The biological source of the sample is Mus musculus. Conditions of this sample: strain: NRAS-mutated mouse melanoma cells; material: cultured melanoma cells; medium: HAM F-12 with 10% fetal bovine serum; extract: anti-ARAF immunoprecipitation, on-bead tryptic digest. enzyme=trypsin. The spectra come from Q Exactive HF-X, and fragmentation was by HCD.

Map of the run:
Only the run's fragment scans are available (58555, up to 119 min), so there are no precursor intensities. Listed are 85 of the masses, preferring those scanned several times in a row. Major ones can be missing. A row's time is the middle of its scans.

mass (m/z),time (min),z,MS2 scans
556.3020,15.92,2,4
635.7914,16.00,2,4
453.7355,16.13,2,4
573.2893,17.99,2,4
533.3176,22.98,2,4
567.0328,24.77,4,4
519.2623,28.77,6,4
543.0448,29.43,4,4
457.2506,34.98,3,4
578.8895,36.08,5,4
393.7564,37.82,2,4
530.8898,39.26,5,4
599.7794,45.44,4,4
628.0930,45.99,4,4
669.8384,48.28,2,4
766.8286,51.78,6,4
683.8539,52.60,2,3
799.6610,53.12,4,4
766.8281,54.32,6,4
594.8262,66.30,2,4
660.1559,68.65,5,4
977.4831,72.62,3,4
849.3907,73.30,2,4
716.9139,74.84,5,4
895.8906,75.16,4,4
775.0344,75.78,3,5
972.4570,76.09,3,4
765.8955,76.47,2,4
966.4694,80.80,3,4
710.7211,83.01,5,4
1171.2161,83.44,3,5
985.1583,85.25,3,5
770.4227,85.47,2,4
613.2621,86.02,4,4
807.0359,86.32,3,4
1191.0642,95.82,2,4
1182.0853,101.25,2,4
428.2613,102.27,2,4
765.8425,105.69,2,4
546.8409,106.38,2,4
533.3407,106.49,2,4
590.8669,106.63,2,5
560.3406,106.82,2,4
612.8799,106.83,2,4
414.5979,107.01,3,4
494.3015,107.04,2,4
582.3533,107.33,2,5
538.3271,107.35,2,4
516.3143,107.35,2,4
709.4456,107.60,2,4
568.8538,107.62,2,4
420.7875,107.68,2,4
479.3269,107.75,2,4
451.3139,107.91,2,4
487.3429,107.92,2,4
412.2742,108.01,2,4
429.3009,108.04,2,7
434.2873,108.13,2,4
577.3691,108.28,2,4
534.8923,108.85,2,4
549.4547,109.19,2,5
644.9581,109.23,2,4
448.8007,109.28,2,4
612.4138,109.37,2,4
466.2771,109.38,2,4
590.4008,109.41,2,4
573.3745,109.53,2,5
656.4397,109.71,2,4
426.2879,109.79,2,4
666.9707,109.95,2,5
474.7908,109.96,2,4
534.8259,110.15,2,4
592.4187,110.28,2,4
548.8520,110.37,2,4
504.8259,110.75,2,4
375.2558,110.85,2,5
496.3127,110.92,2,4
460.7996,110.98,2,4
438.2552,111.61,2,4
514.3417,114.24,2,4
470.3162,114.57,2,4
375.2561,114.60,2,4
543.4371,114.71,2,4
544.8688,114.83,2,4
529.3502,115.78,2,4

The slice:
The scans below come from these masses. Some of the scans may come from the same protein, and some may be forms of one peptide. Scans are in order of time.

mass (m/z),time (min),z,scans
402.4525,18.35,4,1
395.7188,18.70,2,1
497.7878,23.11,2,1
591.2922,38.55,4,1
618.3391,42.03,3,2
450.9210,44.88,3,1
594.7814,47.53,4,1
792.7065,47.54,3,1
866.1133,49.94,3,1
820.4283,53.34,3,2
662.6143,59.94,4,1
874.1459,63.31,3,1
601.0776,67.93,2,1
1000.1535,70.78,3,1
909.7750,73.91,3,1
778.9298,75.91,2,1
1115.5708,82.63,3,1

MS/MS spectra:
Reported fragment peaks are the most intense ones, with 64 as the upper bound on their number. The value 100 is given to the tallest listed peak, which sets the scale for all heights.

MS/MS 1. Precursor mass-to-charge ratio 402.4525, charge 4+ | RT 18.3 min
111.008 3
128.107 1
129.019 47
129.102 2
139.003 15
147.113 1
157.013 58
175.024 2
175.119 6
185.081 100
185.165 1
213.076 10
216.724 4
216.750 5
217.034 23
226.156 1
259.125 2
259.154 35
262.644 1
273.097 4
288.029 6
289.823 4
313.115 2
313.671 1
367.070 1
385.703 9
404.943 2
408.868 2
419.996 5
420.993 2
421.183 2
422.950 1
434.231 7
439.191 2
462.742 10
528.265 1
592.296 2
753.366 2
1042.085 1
Labelled peaks: {"175.119": "y1+", "385.703": "y7++", "434.231": "y8++", "289.823": "y8+++", "462.742": "y9++", "528.265": "y10++", "439.191": "b4+", "421.183": "b4-H2O+"}
First choice: AEHTLMGPGGSTHRR
Estimated confidence: probable
From: ARF GTPase-activating protein GIT1 (Git1, Q68FF6)

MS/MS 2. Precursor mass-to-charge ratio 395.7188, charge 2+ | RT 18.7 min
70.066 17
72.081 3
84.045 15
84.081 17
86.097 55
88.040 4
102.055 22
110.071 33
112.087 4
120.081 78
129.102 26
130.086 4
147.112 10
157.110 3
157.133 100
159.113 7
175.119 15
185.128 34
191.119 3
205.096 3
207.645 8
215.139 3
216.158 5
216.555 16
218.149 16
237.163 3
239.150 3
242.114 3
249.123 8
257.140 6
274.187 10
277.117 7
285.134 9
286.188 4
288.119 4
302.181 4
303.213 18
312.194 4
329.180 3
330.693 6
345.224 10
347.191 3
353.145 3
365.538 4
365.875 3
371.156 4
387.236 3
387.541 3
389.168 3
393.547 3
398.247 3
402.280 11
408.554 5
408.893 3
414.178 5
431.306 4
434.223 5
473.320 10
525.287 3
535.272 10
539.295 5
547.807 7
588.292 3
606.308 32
Labelled peaks: {"147.112": "y1+", "218.149": "y2+", "347.191": "y3+", "434.223": "y4+", "535.272": "y5+", "606.308": "y6+", "185.128": "b2+", "129.102": "y1-H2O+", "130.086": "y1-NH3+", "329.180": "y3-H2O+", "588.292": "y6-H2O+", "157.133": "a2+", "288.119": "internal SEA", "389.168": "internal ATSE", "84.045": "immonium E-H2O", "84.081": "immonium K-NH3", "86.097": "immonium L/I", "102.055": "immonium E"}
First choice: ALATSEAK
Estimated confidence: secure
From: ARF GTPase-activating protein GIT1 (Git1, Q68FF6)

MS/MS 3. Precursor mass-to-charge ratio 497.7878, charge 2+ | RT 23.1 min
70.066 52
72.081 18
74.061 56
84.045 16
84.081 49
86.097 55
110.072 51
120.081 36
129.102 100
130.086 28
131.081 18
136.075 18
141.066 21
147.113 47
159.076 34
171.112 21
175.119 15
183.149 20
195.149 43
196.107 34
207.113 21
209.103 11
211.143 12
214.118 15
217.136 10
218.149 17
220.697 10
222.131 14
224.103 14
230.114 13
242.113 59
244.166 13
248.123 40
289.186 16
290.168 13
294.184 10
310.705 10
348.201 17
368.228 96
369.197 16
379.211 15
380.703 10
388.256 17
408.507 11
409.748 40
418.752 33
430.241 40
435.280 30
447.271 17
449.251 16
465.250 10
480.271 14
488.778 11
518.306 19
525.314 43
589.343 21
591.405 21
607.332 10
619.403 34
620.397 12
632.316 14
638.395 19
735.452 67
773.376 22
Labelled peaks: {"147.113": "y1+", "218.149": "y2+", "289.186": "y3+", "388.256": "y4+", "525.314": "y5+", "638.395": "y6+", "735.452": "y7+", "368.228": "y7++", "418.752": "y8++", "159.076": "b2+", "129.102": "y1-H2O+", "130.086": "y1-NH3+", "409.748": "y8-H2O++", "141.066": "b2-H2O+", "242.113": "b3-H2O+", "131.081": "a2+", "488.778": "precursor-H2O++", "171.112": "internal VA", "183.149": "internal PL-CO", "211.143": "internal PL", "348.201": "internal PLH", "379.211": "internal HVAA", "447.271": "internal PLHV", "449.251": "internal TPLH", "518.306": "internal PLHVA", "589.343": "internal PLHVAA", "70.066": "immonium P", "72.081": "immonium V", "74.061": "immonium T", "84.081": "immonium K-NH3", "86.097": "immonium L/I", "110.072": "immonium H"}
First choice: GTTPLHVAAK
Estimated confidence: secure
From: ARF GTPase-activating protein GIT1 (Git1, Q68FF6)

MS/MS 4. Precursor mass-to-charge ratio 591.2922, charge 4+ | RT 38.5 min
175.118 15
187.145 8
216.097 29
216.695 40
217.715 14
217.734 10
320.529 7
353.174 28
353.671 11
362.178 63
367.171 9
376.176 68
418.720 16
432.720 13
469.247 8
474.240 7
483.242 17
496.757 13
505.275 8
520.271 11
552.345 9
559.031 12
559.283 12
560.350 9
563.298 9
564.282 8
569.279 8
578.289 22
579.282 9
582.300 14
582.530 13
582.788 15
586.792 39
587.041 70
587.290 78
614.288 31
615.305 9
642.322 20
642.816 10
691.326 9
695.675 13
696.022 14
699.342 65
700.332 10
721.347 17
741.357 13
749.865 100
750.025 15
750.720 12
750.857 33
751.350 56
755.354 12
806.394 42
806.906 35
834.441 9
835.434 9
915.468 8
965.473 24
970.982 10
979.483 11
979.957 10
Labelled peaks: {"175.118": "y1+", "563.298": "y5+", "496.757": "y8++", "578.289": "y9++", "642.322": "y10++", "699.342": "y11++", "749.865": "y12++", "806.394": "y13++", "559.031": "y18++++", "614.288": "b5+", "751.350": "b6+", "376.176": "b6++", "432.720": "b7++", "965.473": "b8+", "483.242": "b8++", "569.279": "y9-H2O++", "741.357": "y12-NH3++", "367.171": "b6-H2O++", "474.240": "b8-H2O++", "586.792": "precursor-H2O++++", "587.041": "precursor-NH3++++", "216.097": "internal TN", "559.283": "y18++++ iso1", "587.290": "precursor-NH3++++ iso1"}
First choice: EERQAHLTNQYMQR(me)MASVR
Estimated confidence: probable
From: Polyadenylate-binding protein 1 (Pabpc1, P29341)

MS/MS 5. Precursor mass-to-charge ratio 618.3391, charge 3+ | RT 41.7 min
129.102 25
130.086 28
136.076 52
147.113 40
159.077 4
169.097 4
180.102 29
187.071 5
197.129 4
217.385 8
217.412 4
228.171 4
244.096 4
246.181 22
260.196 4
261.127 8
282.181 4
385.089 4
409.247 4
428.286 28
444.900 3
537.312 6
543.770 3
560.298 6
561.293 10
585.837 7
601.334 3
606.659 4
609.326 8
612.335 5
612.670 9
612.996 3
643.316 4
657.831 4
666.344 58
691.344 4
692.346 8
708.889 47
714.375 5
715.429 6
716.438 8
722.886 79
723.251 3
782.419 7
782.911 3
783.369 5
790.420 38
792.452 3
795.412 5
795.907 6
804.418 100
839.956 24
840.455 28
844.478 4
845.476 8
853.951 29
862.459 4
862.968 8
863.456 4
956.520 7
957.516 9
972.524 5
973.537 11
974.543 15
Labelled peaks: {"147.113": "y1+", "246.181": "y2+", "409.247": "y3+", "537.312": "y13+++", "862.968": "y14++", "609.326": "b10++", "666.344": "b11++", "722.886": "b12++", "804.418": "b13++", "853.951": "b14++", "129.102": "y1-H2O+", "130.086": "y1-NH3+", "228.171": "y2-H2O+", "657.831": "b11-NH3++", "714.375": "b12-NH3++", "795.412": "b13-H2O++", "795.907": "b13-NH3++", "612.335": "precursor-H2O+++", "136.076": "immonium Y", "612.670": "precursor-H2O+++ iso1"}
First choice: QDRITRYQGVNLYVK
Estimated confidence: secure
From: Polyadenylate-binding protein 1 (Pabpc1, P29341)

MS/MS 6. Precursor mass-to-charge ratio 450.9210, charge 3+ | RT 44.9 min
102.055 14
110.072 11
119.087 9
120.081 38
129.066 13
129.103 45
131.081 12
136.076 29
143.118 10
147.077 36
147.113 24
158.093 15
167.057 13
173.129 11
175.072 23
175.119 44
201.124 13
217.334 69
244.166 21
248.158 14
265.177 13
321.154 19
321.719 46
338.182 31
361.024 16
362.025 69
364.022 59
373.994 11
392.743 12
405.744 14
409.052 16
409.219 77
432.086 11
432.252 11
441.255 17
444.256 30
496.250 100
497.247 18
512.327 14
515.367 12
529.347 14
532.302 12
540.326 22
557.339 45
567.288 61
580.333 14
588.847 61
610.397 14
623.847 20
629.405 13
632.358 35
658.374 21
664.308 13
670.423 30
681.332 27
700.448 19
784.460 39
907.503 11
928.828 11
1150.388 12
Labelled peaks: {"175.119": "y1+", "338.182": "y2+", "409.219": "y3+", "496.250": "y4+", "567.288": "y5+", "681.332": "y6+", "907.503": "y8+", "532.302": "y9++", "588.847": "y10++", "632.358": "y11++", "175.072": "b2+", "444.256": "b4+", "557.339": "b5+", "670.423": "b6+", "784.460": "b7+", "392.743": "b7++", "158.093": "y1-NH3+", "321.154": "y2-NH3+", "664.308": "y6-NH3+", "580.333": "y10-NH3++", "623.847": "y11-NH3++", "147.077": "a2+", "529.347": "a5+", "173.129": "internal SL-CO", "201.124": "internal SL", "136.076": "immonium Y"}
First choice: SSLRLLNASAYR
Estimated confidence: secure
From: ARF GTPase-activating protein GIT1 (Git1, Q68FF6)
Probable second peptide in the scan: GRLNVLANVIRK, charge 3, m/z 451.62; its peaks: y1+ 147.113, b4+ 441.255, y4+ 515.367, b5+ 540.326, y5+ 629.405, y6+ 700.448

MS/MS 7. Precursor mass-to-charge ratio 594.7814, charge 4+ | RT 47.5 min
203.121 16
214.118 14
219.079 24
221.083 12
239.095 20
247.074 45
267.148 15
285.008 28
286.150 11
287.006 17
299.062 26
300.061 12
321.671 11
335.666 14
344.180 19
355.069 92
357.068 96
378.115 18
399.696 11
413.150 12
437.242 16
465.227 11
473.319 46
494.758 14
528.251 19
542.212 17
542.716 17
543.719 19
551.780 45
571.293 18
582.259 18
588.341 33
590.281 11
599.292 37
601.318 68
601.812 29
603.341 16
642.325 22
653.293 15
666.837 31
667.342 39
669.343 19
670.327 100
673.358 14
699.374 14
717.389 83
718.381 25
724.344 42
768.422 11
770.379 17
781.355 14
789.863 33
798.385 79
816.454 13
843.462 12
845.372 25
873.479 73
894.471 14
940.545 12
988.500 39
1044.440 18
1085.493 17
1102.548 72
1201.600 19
Labelled peaks: {"473.319": "y4+", "588.341": "y5+", "717.389": "y6+", "816.454": "y7+", "873.479": "y8+", "437.242": "y8++", "988.500": "y9+", "494.758": "y9++", "1102.548": "y10+", "551.780": "y10++", "1201.600": "y11+", "601.318": "y11++", "666.837": "y12++", "724.344": "y13++", "789.863": "y14++", "528.251": "b4+", "599.292": "b5+", "670.327": "b6+", "335.666": "b6++", "798.385": "b7+", "399.696": "b7++", "1044.440": "b9+", "699.374": "y6-H2O+", "845.372": "y15-NH3++", "582.259": "b5-NH3+", "653.293": "b6-NH3+", "781.355": "b7-NH3+", "571.293": "a5+", "590.281": "precursor-H2O++++", "214.118": "internal VN", "219.079": "internal MD-CO", "247.074": "internal MD", "286.150": "internal RE", "378.115": "internal MDM", "667.342": "y12++ iso1"}
First choice: NQREAAQMDMVNDGVEDLRGK
Estimated confidence: secure
From: Glutathione S-transferase P 1 (Gstp1, P19157)

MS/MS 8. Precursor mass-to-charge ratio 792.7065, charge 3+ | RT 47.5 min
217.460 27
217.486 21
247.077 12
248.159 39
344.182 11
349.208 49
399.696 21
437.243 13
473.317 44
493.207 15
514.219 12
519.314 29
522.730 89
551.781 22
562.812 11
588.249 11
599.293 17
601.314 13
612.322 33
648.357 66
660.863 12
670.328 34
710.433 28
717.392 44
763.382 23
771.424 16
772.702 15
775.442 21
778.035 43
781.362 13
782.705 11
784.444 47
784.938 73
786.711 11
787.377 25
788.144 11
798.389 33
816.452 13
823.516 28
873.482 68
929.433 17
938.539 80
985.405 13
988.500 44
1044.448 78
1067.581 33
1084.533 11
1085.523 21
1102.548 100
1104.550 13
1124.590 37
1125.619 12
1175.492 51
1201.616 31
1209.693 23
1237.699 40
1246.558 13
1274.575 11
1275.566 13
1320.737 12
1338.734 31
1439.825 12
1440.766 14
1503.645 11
The same neutral mass as scan 7, in a different charge state and at about the same time. Shared peaks include that scan's y7+, y8+, y8++, y9+, y10+, y10++, y11+ and y11++.
Labelled peaks: {"473.317": "y4+", "717.392": "y6+", "816.452": "y7+", "873.482": "y8+", "437.243": "y8++", "988.500": "y9+", "1102.548": "y10+", "551.781": "y10++", "1201.616": "y11+", "601.314": "y11++", "599.293": "b5+", "670.328": "b6+", "798.389": "b7+", "399.696": "b7++", "929.433": "b8+", "1044.448": "b9+", "522.730": "b9++", "1175.492": "b10+", "588.249": "b10++", "1274.575": "b11+", "1503.645": "b13+", "1084.533": "y10-H2O+", "1085.523": "y10-NH3+", "781.362": "b7-NH3+", "514.219": "b9-NH3++", "786.711": "precursor-H2O+++", "247.077": "internal MD"}
First choice: NQREAAQMDMVNDGVEDLRGK
Estimated confidence: secure
From: Glutathione S-transferase P 1 (Gstp1, P19157)
Probable second peptide in the scan: RQVVGAVIDEGLTTK, charge 2, m/z 793.45; its peaks: y2+ 248.159, y3+ 349.208, y5+ 519.314, y6+ 648.357, b7+ 710.433, y7+ 763.382, b8+ 823.516, b9+ 938.539, b10+ 1067.581, b12+ 1237.699, b13+ 1338.734

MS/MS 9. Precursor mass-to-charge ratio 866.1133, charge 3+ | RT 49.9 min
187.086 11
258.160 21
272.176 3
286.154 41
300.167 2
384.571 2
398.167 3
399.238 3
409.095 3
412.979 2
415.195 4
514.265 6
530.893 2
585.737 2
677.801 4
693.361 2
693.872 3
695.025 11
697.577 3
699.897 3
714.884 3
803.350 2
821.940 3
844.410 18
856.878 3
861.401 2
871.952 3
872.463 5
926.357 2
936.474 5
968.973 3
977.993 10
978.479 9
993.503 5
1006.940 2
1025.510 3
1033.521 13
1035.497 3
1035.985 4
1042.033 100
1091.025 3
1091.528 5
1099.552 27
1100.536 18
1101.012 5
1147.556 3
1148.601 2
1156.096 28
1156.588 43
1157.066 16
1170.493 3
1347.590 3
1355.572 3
Labelled peaks: {"699.897": "y12++", "871.952": "y15++", "936.474": "y16++", "993.503": "y17++", "1042.033": "y18++", "1099.552": "y19++", "1156.096": "y20++", "286.154": "b2+", "399.238": "b3+", "514.265": "b4+", "1091.025": "b19++", "1147.556": "b20++", "1033.521": "y18-NH3++", "258.160": "a2+", "415.195": "internal WLD", "1091.528": "b19++ iso1", "1156.588": "y20++ iso1"}
First choice: VWLDPNETNEIANANSRQQIRK
Estimated confidence: probable
From: Large ribosomal subunit protein eL19 (Rpl19, P84099)

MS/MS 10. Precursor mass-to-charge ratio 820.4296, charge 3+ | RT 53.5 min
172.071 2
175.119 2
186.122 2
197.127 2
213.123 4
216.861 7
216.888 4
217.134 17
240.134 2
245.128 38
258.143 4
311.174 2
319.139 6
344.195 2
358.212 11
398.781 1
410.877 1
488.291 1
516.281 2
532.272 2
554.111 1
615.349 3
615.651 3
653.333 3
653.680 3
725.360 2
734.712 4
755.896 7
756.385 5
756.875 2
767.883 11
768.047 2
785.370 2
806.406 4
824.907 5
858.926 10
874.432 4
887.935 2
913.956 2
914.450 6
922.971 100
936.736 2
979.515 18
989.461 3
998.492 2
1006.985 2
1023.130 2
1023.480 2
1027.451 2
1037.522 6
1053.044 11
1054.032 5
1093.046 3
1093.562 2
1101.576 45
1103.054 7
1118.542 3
Labelled peaks: {"488.291": "y4+", "767.883": "y13++", "824.907": "y14++", "874.432": "y15++", "922.971": "y16++", "979.515": "y17++", "1053.044": "y18++", "1101.576": "y19++", "734.712": "y19+++", "258.143": "b3+", "615.349": "b6+", "1093.046": "b20++", "914.450": "y16-NH3++", "240.134": "b3-H2O+", "913.956": "b17-NH3++", "197.127": "internal VP", "217.134": "internal PF-CO", "245.128": "internal PF", "344.195": "internal VPF", "358.212": "internal PFL"}
First choice: SAVPFLPVNPEYSATRNQGRQK
Estimated confidence: probable
From: ARF GTPase-activating protein GIT1 (Git1, Q68FF6)

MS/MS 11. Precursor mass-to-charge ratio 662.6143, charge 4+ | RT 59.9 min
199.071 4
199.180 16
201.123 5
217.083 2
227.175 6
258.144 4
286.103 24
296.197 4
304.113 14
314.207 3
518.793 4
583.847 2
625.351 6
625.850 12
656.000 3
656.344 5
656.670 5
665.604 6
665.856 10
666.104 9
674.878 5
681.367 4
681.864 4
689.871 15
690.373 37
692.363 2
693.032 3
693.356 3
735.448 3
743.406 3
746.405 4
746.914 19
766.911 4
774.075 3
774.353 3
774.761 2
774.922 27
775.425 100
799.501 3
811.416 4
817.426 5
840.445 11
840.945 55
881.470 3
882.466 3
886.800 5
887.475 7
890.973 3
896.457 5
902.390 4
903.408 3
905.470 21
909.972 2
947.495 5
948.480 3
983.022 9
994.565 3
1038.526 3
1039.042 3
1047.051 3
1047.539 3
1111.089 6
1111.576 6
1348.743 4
Labelled peaks: {"735.448": "y7+", "994.565": "y10+", "1348.743": "y13+", "674.878": "y13++", "743.406": "y14++", "947.495": "y17++", "983.022": "y18++", "1047.051": "y19++", "1111.089": "y21++", "227.175": "b2+", "314.207": "b3+", "201.123": "y2-NH3+", "881.470": "y16-H2O++", "1038.526": "y19-NH3++", "296.197": "b3-H2O+", "689.871": "b13-H2O++", "690.373": "b13-NH3++", "948.480": "b18-NH3++", "199.180": "a2+", "258.144": "internal SLG"}
First choice: LLSLGAQANFFHPEKGTTPLHVAAK
Estimated confidence: probable
From: ARF GTPase-activating protein GIT1 (Git1, Q68FF6)

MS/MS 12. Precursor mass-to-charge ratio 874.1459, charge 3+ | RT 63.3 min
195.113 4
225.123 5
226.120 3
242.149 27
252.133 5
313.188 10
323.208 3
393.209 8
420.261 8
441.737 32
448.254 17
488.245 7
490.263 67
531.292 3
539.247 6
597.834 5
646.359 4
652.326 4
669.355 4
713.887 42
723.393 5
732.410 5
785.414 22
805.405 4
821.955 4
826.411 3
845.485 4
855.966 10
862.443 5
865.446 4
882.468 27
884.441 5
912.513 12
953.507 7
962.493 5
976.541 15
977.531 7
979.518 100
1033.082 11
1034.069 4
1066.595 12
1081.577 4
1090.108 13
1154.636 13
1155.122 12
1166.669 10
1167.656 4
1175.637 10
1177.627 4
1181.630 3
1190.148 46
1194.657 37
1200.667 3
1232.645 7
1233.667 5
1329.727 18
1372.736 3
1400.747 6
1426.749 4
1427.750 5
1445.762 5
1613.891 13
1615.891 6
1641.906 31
Labelled peaks: {"488.245": "y4+", "785.414": "y7+", "393.209": "y7++", "882.468": "y8+", "441.737": "y8++", "979.518": "y9+", "490.263": "y9++", "1175.637": "y11+", "1232.645": "y12+", "1329.727": "y13+", "1426.749": "y14+", "713.887": "y14++", "855.966": "y16++", "912.513": "y17++", "976.541": "y18++", "1033.082": "y19++", "1090.108": "y20++", "1154.636": "y21++", "1190.148": "y22++", "242.149": "b2+", "313.188": "b3+", "669.355": "b6+", "1066.595": "b9+", "1194.657": "b10+", "597.834": "b10++", "646.359": "b11++", "1445.762": "b13+", "723.393": "b13++", "1641.906": "b15+", "865.446": "y8-NH3+", "962.493": "y9-NH3+", "531.292": "y10-NH3++", "1081.577": "y20-NH3++", "1181.630": "y22-NH3++", "225.123": "b2-NH3+", "539.247": "b5-NH3+", "652.326": "b6-NH3+", "1177.627": "b10-NH3+", "1427.750": "b13-H2O+", "1166.669": "a10+", "195.113": "internal PP", "226.120": "internal QP", "252.133": "internal PPG", "448.254": "internal PPGPV"}
First choice: LQAENLQLRQPPGPVPPPSLPSER
Estimated confidence: secure
From: ARF GTPase-activating protein GIT1 (Git1, Q68FF6)

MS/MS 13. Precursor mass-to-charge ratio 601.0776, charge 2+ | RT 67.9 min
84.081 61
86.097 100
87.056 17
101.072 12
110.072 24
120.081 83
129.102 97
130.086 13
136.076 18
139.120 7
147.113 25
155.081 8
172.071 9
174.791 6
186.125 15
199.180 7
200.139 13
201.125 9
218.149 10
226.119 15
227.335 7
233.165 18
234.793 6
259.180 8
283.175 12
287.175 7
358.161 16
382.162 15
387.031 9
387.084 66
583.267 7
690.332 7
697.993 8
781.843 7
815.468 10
Labelled peaks: none made
First choice: no peptide assigned

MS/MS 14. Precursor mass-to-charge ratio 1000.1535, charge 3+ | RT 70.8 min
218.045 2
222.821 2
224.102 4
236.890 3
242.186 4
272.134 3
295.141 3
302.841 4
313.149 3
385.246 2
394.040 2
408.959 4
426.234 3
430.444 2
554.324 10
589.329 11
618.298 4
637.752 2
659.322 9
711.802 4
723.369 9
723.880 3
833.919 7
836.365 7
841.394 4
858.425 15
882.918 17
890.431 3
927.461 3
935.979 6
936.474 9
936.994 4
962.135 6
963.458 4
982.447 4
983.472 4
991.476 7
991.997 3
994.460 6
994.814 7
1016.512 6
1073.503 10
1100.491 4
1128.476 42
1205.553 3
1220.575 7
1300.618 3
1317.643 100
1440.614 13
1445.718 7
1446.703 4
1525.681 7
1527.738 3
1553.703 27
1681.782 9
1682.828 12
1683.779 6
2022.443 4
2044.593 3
Labelled peaks: {"589.329": "y5+", "858.425": "y8+", "1016.512": "y10+", "1073.503": "y11+", "1220.575": "y12+", "1317.643": "y13+", "659.322": "y13++", "1445.718": "y14+", "723.369": "y14++", "935.979": "y19++", "272.134": "b2+", "618.298": "b5+", "836.365": "b7+", "1128.476": "b9+", "1440.614": "b13+", "1553.703": "b14+", "1681.782": "b15+", "841.394": "b15++", "963.458": "b17++", "1205.553": "b23++", "1300.618": "y13-NH3+", "927.461": "y19-NH3++", "991.997": "y20-NH3++", "711.802": "b13-H2O++", "983.472": "b18-NH3++", "994.460": "precursor-NH3+++", "242.186": "internal LK", "313.149": "internal PGSA", "426.234": "internal PGSAL", "554.324": "internal PGSALK", "936.474": "y19++ iso1"}
First choice: DRQAFSMYEPGSALKPFGGTPGDELATR
Estimated confidence: probable
From: ARF GTPase-activating protein GIT1 (Git1, Q68FF6)

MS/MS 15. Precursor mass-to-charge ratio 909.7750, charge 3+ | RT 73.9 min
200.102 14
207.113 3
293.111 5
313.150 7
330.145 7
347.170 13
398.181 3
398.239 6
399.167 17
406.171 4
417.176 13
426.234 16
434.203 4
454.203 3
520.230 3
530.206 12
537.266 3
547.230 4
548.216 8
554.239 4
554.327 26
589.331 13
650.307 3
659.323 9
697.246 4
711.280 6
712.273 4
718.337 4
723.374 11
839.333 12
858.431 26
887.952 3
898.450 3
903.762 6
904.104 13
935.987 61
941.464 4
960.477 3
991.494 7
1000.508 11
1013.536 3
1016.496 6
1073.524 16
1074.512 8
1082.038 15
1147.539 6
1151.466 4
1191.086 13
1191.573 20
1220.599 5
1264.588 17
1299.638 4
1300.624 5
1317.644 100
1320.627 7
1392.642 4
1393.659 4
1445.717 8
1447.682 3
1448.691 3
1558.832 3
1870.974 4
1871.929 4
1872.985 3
Relative to scan 14, the neutral mass is about 271.14 Da lighter. Recurring here: that scan's y10+, y11+, y12+, y13+, y13++, y14+, y14++ and y19++. Shifted by that mass: that scan's b5+ to 347.170 (b3+ here).
Labelled peaks: {"589.331": "y5+", "858.431": "y8+", "1016.496": "y10+", "1073.524": "y11+", "537.266": "y11++", "1220.599": "y12+", "1317.644": "y13+", "659.323": "y13++", "1445.717": "y14+", "723.374": "y14++", "1558.832": "y15+", "1870.974": "y19+", "935.987": "y19++", "1000.508": "y20++", "1082.038": "y21++", "1147.539": "y22++", "1191.086": "y23++", "1264.588": "y24++", "200.102": "b2+", "347.170": "b3+", "434.203": "b4+", "941.464": "y9-H2O+", "1299.638": "y13-H2O+", "1300.624": "y13-NH3+", "991.494": "y20-H2O++", "330.145": "b3-NH3+", "417.176": "b4-NH3+", "547.230": "b5-H2O+", "548.216": "b5-NH3+", "711.280": "b6-NH3+", "839.333": "b7-H2O+", "1151.466": "b11-H2O+", "1392.642": "b13-H2O+", "1393.659": "b13-NH3+", "903.762": "precursor-H2O+++", "904.104": "precursor-NH3+++", "293.111": "internal YE", "313.150": "internal PGSA", "426.234": "internal PGSAL", "554.327": "internal PGSALK"}
First choice: QAFSMYEPGSALKPFGGTPGDELATR
Estimated confidence: secure
From: ARF GTPase-activating protein GIT1 (Git1, Q68FF6)

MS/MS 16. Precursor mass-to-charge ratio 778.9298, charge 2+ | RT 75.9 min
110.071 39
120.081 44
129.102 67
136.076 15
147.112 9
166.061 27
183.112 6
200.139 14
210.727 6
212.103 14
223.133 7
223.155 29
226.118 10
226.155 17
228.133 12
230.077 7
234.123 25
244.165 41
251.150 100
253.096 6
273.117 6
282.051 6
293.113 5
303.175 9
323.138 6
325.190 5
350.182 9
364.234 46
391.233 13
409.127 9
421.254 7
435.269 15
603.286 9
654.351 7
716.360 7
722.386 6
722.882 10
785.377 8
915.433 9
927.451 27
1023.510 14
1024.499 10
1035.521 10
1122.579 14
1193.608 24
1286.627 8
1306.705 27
Labelled peaks: {"147.112": "y1+", "244.165": "y2+", "391.233": "y3+", "1023.510": "y9+", "1122.579": "y10+", "1193.608": "y11+", "1306.705": "y12+", "722.386": "y13++", "251.150": "b2+", "364.234": "b3+", "435.269": "b4+", "129.102": "y1-H2O+", "226.155": "y2-H2O+", "1035.521": "b10-H2O+", "223.155": "a2+", "421.254": "internal HLAV", "110.071": "immonium H", "120.081": "immonium F", "722.882": "y13++ iso1"}
First choice: IHLAVTEMASLFPK
Estimated confidence: secure
From: ARF GTPase-activating protein GIT1 (Git1, Q68FF6)

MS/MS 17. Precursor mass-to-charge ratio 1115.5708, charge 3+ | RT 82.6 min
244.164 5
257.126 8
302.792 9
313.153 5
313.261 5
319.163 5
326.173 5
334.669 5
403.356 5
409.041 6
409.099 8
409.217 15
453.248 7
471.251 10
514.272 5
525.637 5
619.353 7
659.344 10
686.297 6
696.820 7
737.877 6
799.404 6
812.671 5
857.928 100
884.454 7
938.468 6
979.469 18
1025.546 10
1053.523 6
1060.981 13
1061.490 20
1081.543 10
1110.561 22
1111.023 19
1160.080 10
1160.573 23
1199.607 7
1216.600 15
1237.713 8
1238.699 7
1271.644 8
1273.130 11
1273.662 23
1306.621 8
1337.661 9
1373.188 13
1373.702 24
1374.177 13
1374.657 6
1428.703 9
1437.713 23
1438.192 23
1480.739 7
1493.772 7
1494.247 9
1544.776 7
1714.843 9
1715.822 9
Labelled peaks: {"409.217": "y3+", "319.163": "y5++", "1714.843": "y16+", "857.928": "y16++", "979.469": "y19++", "1160.080": "y22++", "1216.600": "y23++", "1337.661": "y25++", "1373.188": "y26++", "1493.772": "y28++", "257.126": "b3+", "471.251": "b5+", "799.404": "b8+", "1025.546": "b10+", "1428.703": "y27-NH3++", "453.248": "b5-H2O+", "1160.573": "y22++ iso1"}
First choice: AGQTLQAELLVVYGADPGSPDVNGRTPIDYAR at M+1
Estimated confidence: probable
From: ARF GTPase-activating protein GIT1 (Git1, Q68FF6)

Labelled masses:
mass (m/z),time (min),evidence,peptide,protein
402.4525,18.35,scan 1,AEHTLMGPGGSTHRR,Git1
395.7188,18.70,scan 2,ALATSEAK,Git1
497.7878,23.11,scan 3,GTTPLHVAAK,Git1
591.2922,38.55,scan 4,EERQAHLTNQYMQR(me)MASVR,Pabpc1
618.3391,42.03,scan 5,QDRITRYQGVNLYVK,Pabpc1
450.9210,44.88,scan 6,SSLRLLNASAYR,Git1
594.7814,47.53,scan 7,NQREAAQMDMVNDGVEDLRGK,Gstp1
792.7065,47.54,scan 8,NQREAAQMDMVNDGVEDLRGK,Gstp1
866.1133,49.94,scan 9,VWLDPNETNEIANANSRQQIRK,Rpl19
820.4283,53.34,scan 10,SAVPFLPVNPEYSATRNQGRQK,Git1
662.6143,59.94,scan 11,LLSLGAQANFFHPEKGTTPLHVAAK,Git1
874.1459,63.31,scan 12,LQAENLQLRQPPGPVPPPSLPSER,Git1
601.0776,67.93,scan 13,no label,-
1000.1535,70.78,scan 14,DRQAFSMYEPGSALKPFGGTPGDELATR,Git1
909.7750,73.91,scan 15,QAFSMYEPGSALKPFGGTPGDELATR,Git1
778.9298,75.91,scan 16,IHLAVTEMASLFPK,Git1
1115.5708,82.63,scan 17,AGQTLQAELLVVYGADPGSPDVNGRTPIDYAR at M+1,Git1

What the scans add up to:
- Scans 1, 2, 3, 6, 10, 11, 12, 14, 15, 16 and 17: 11 peptides of ARF GTPase-activating protein GIT1 (Git1, Q68FF6). These scans cover residues 152-208, 319-340, 441-448, 473-539, 687-700 and 709-720 of its 770 residues.
- Scans 4 and 5: 2 peptides of Polyadenylate-binding protein 1 (Pabpc1, P29341). These scans cover residues 285-299 and 372-390 of its 636 residues.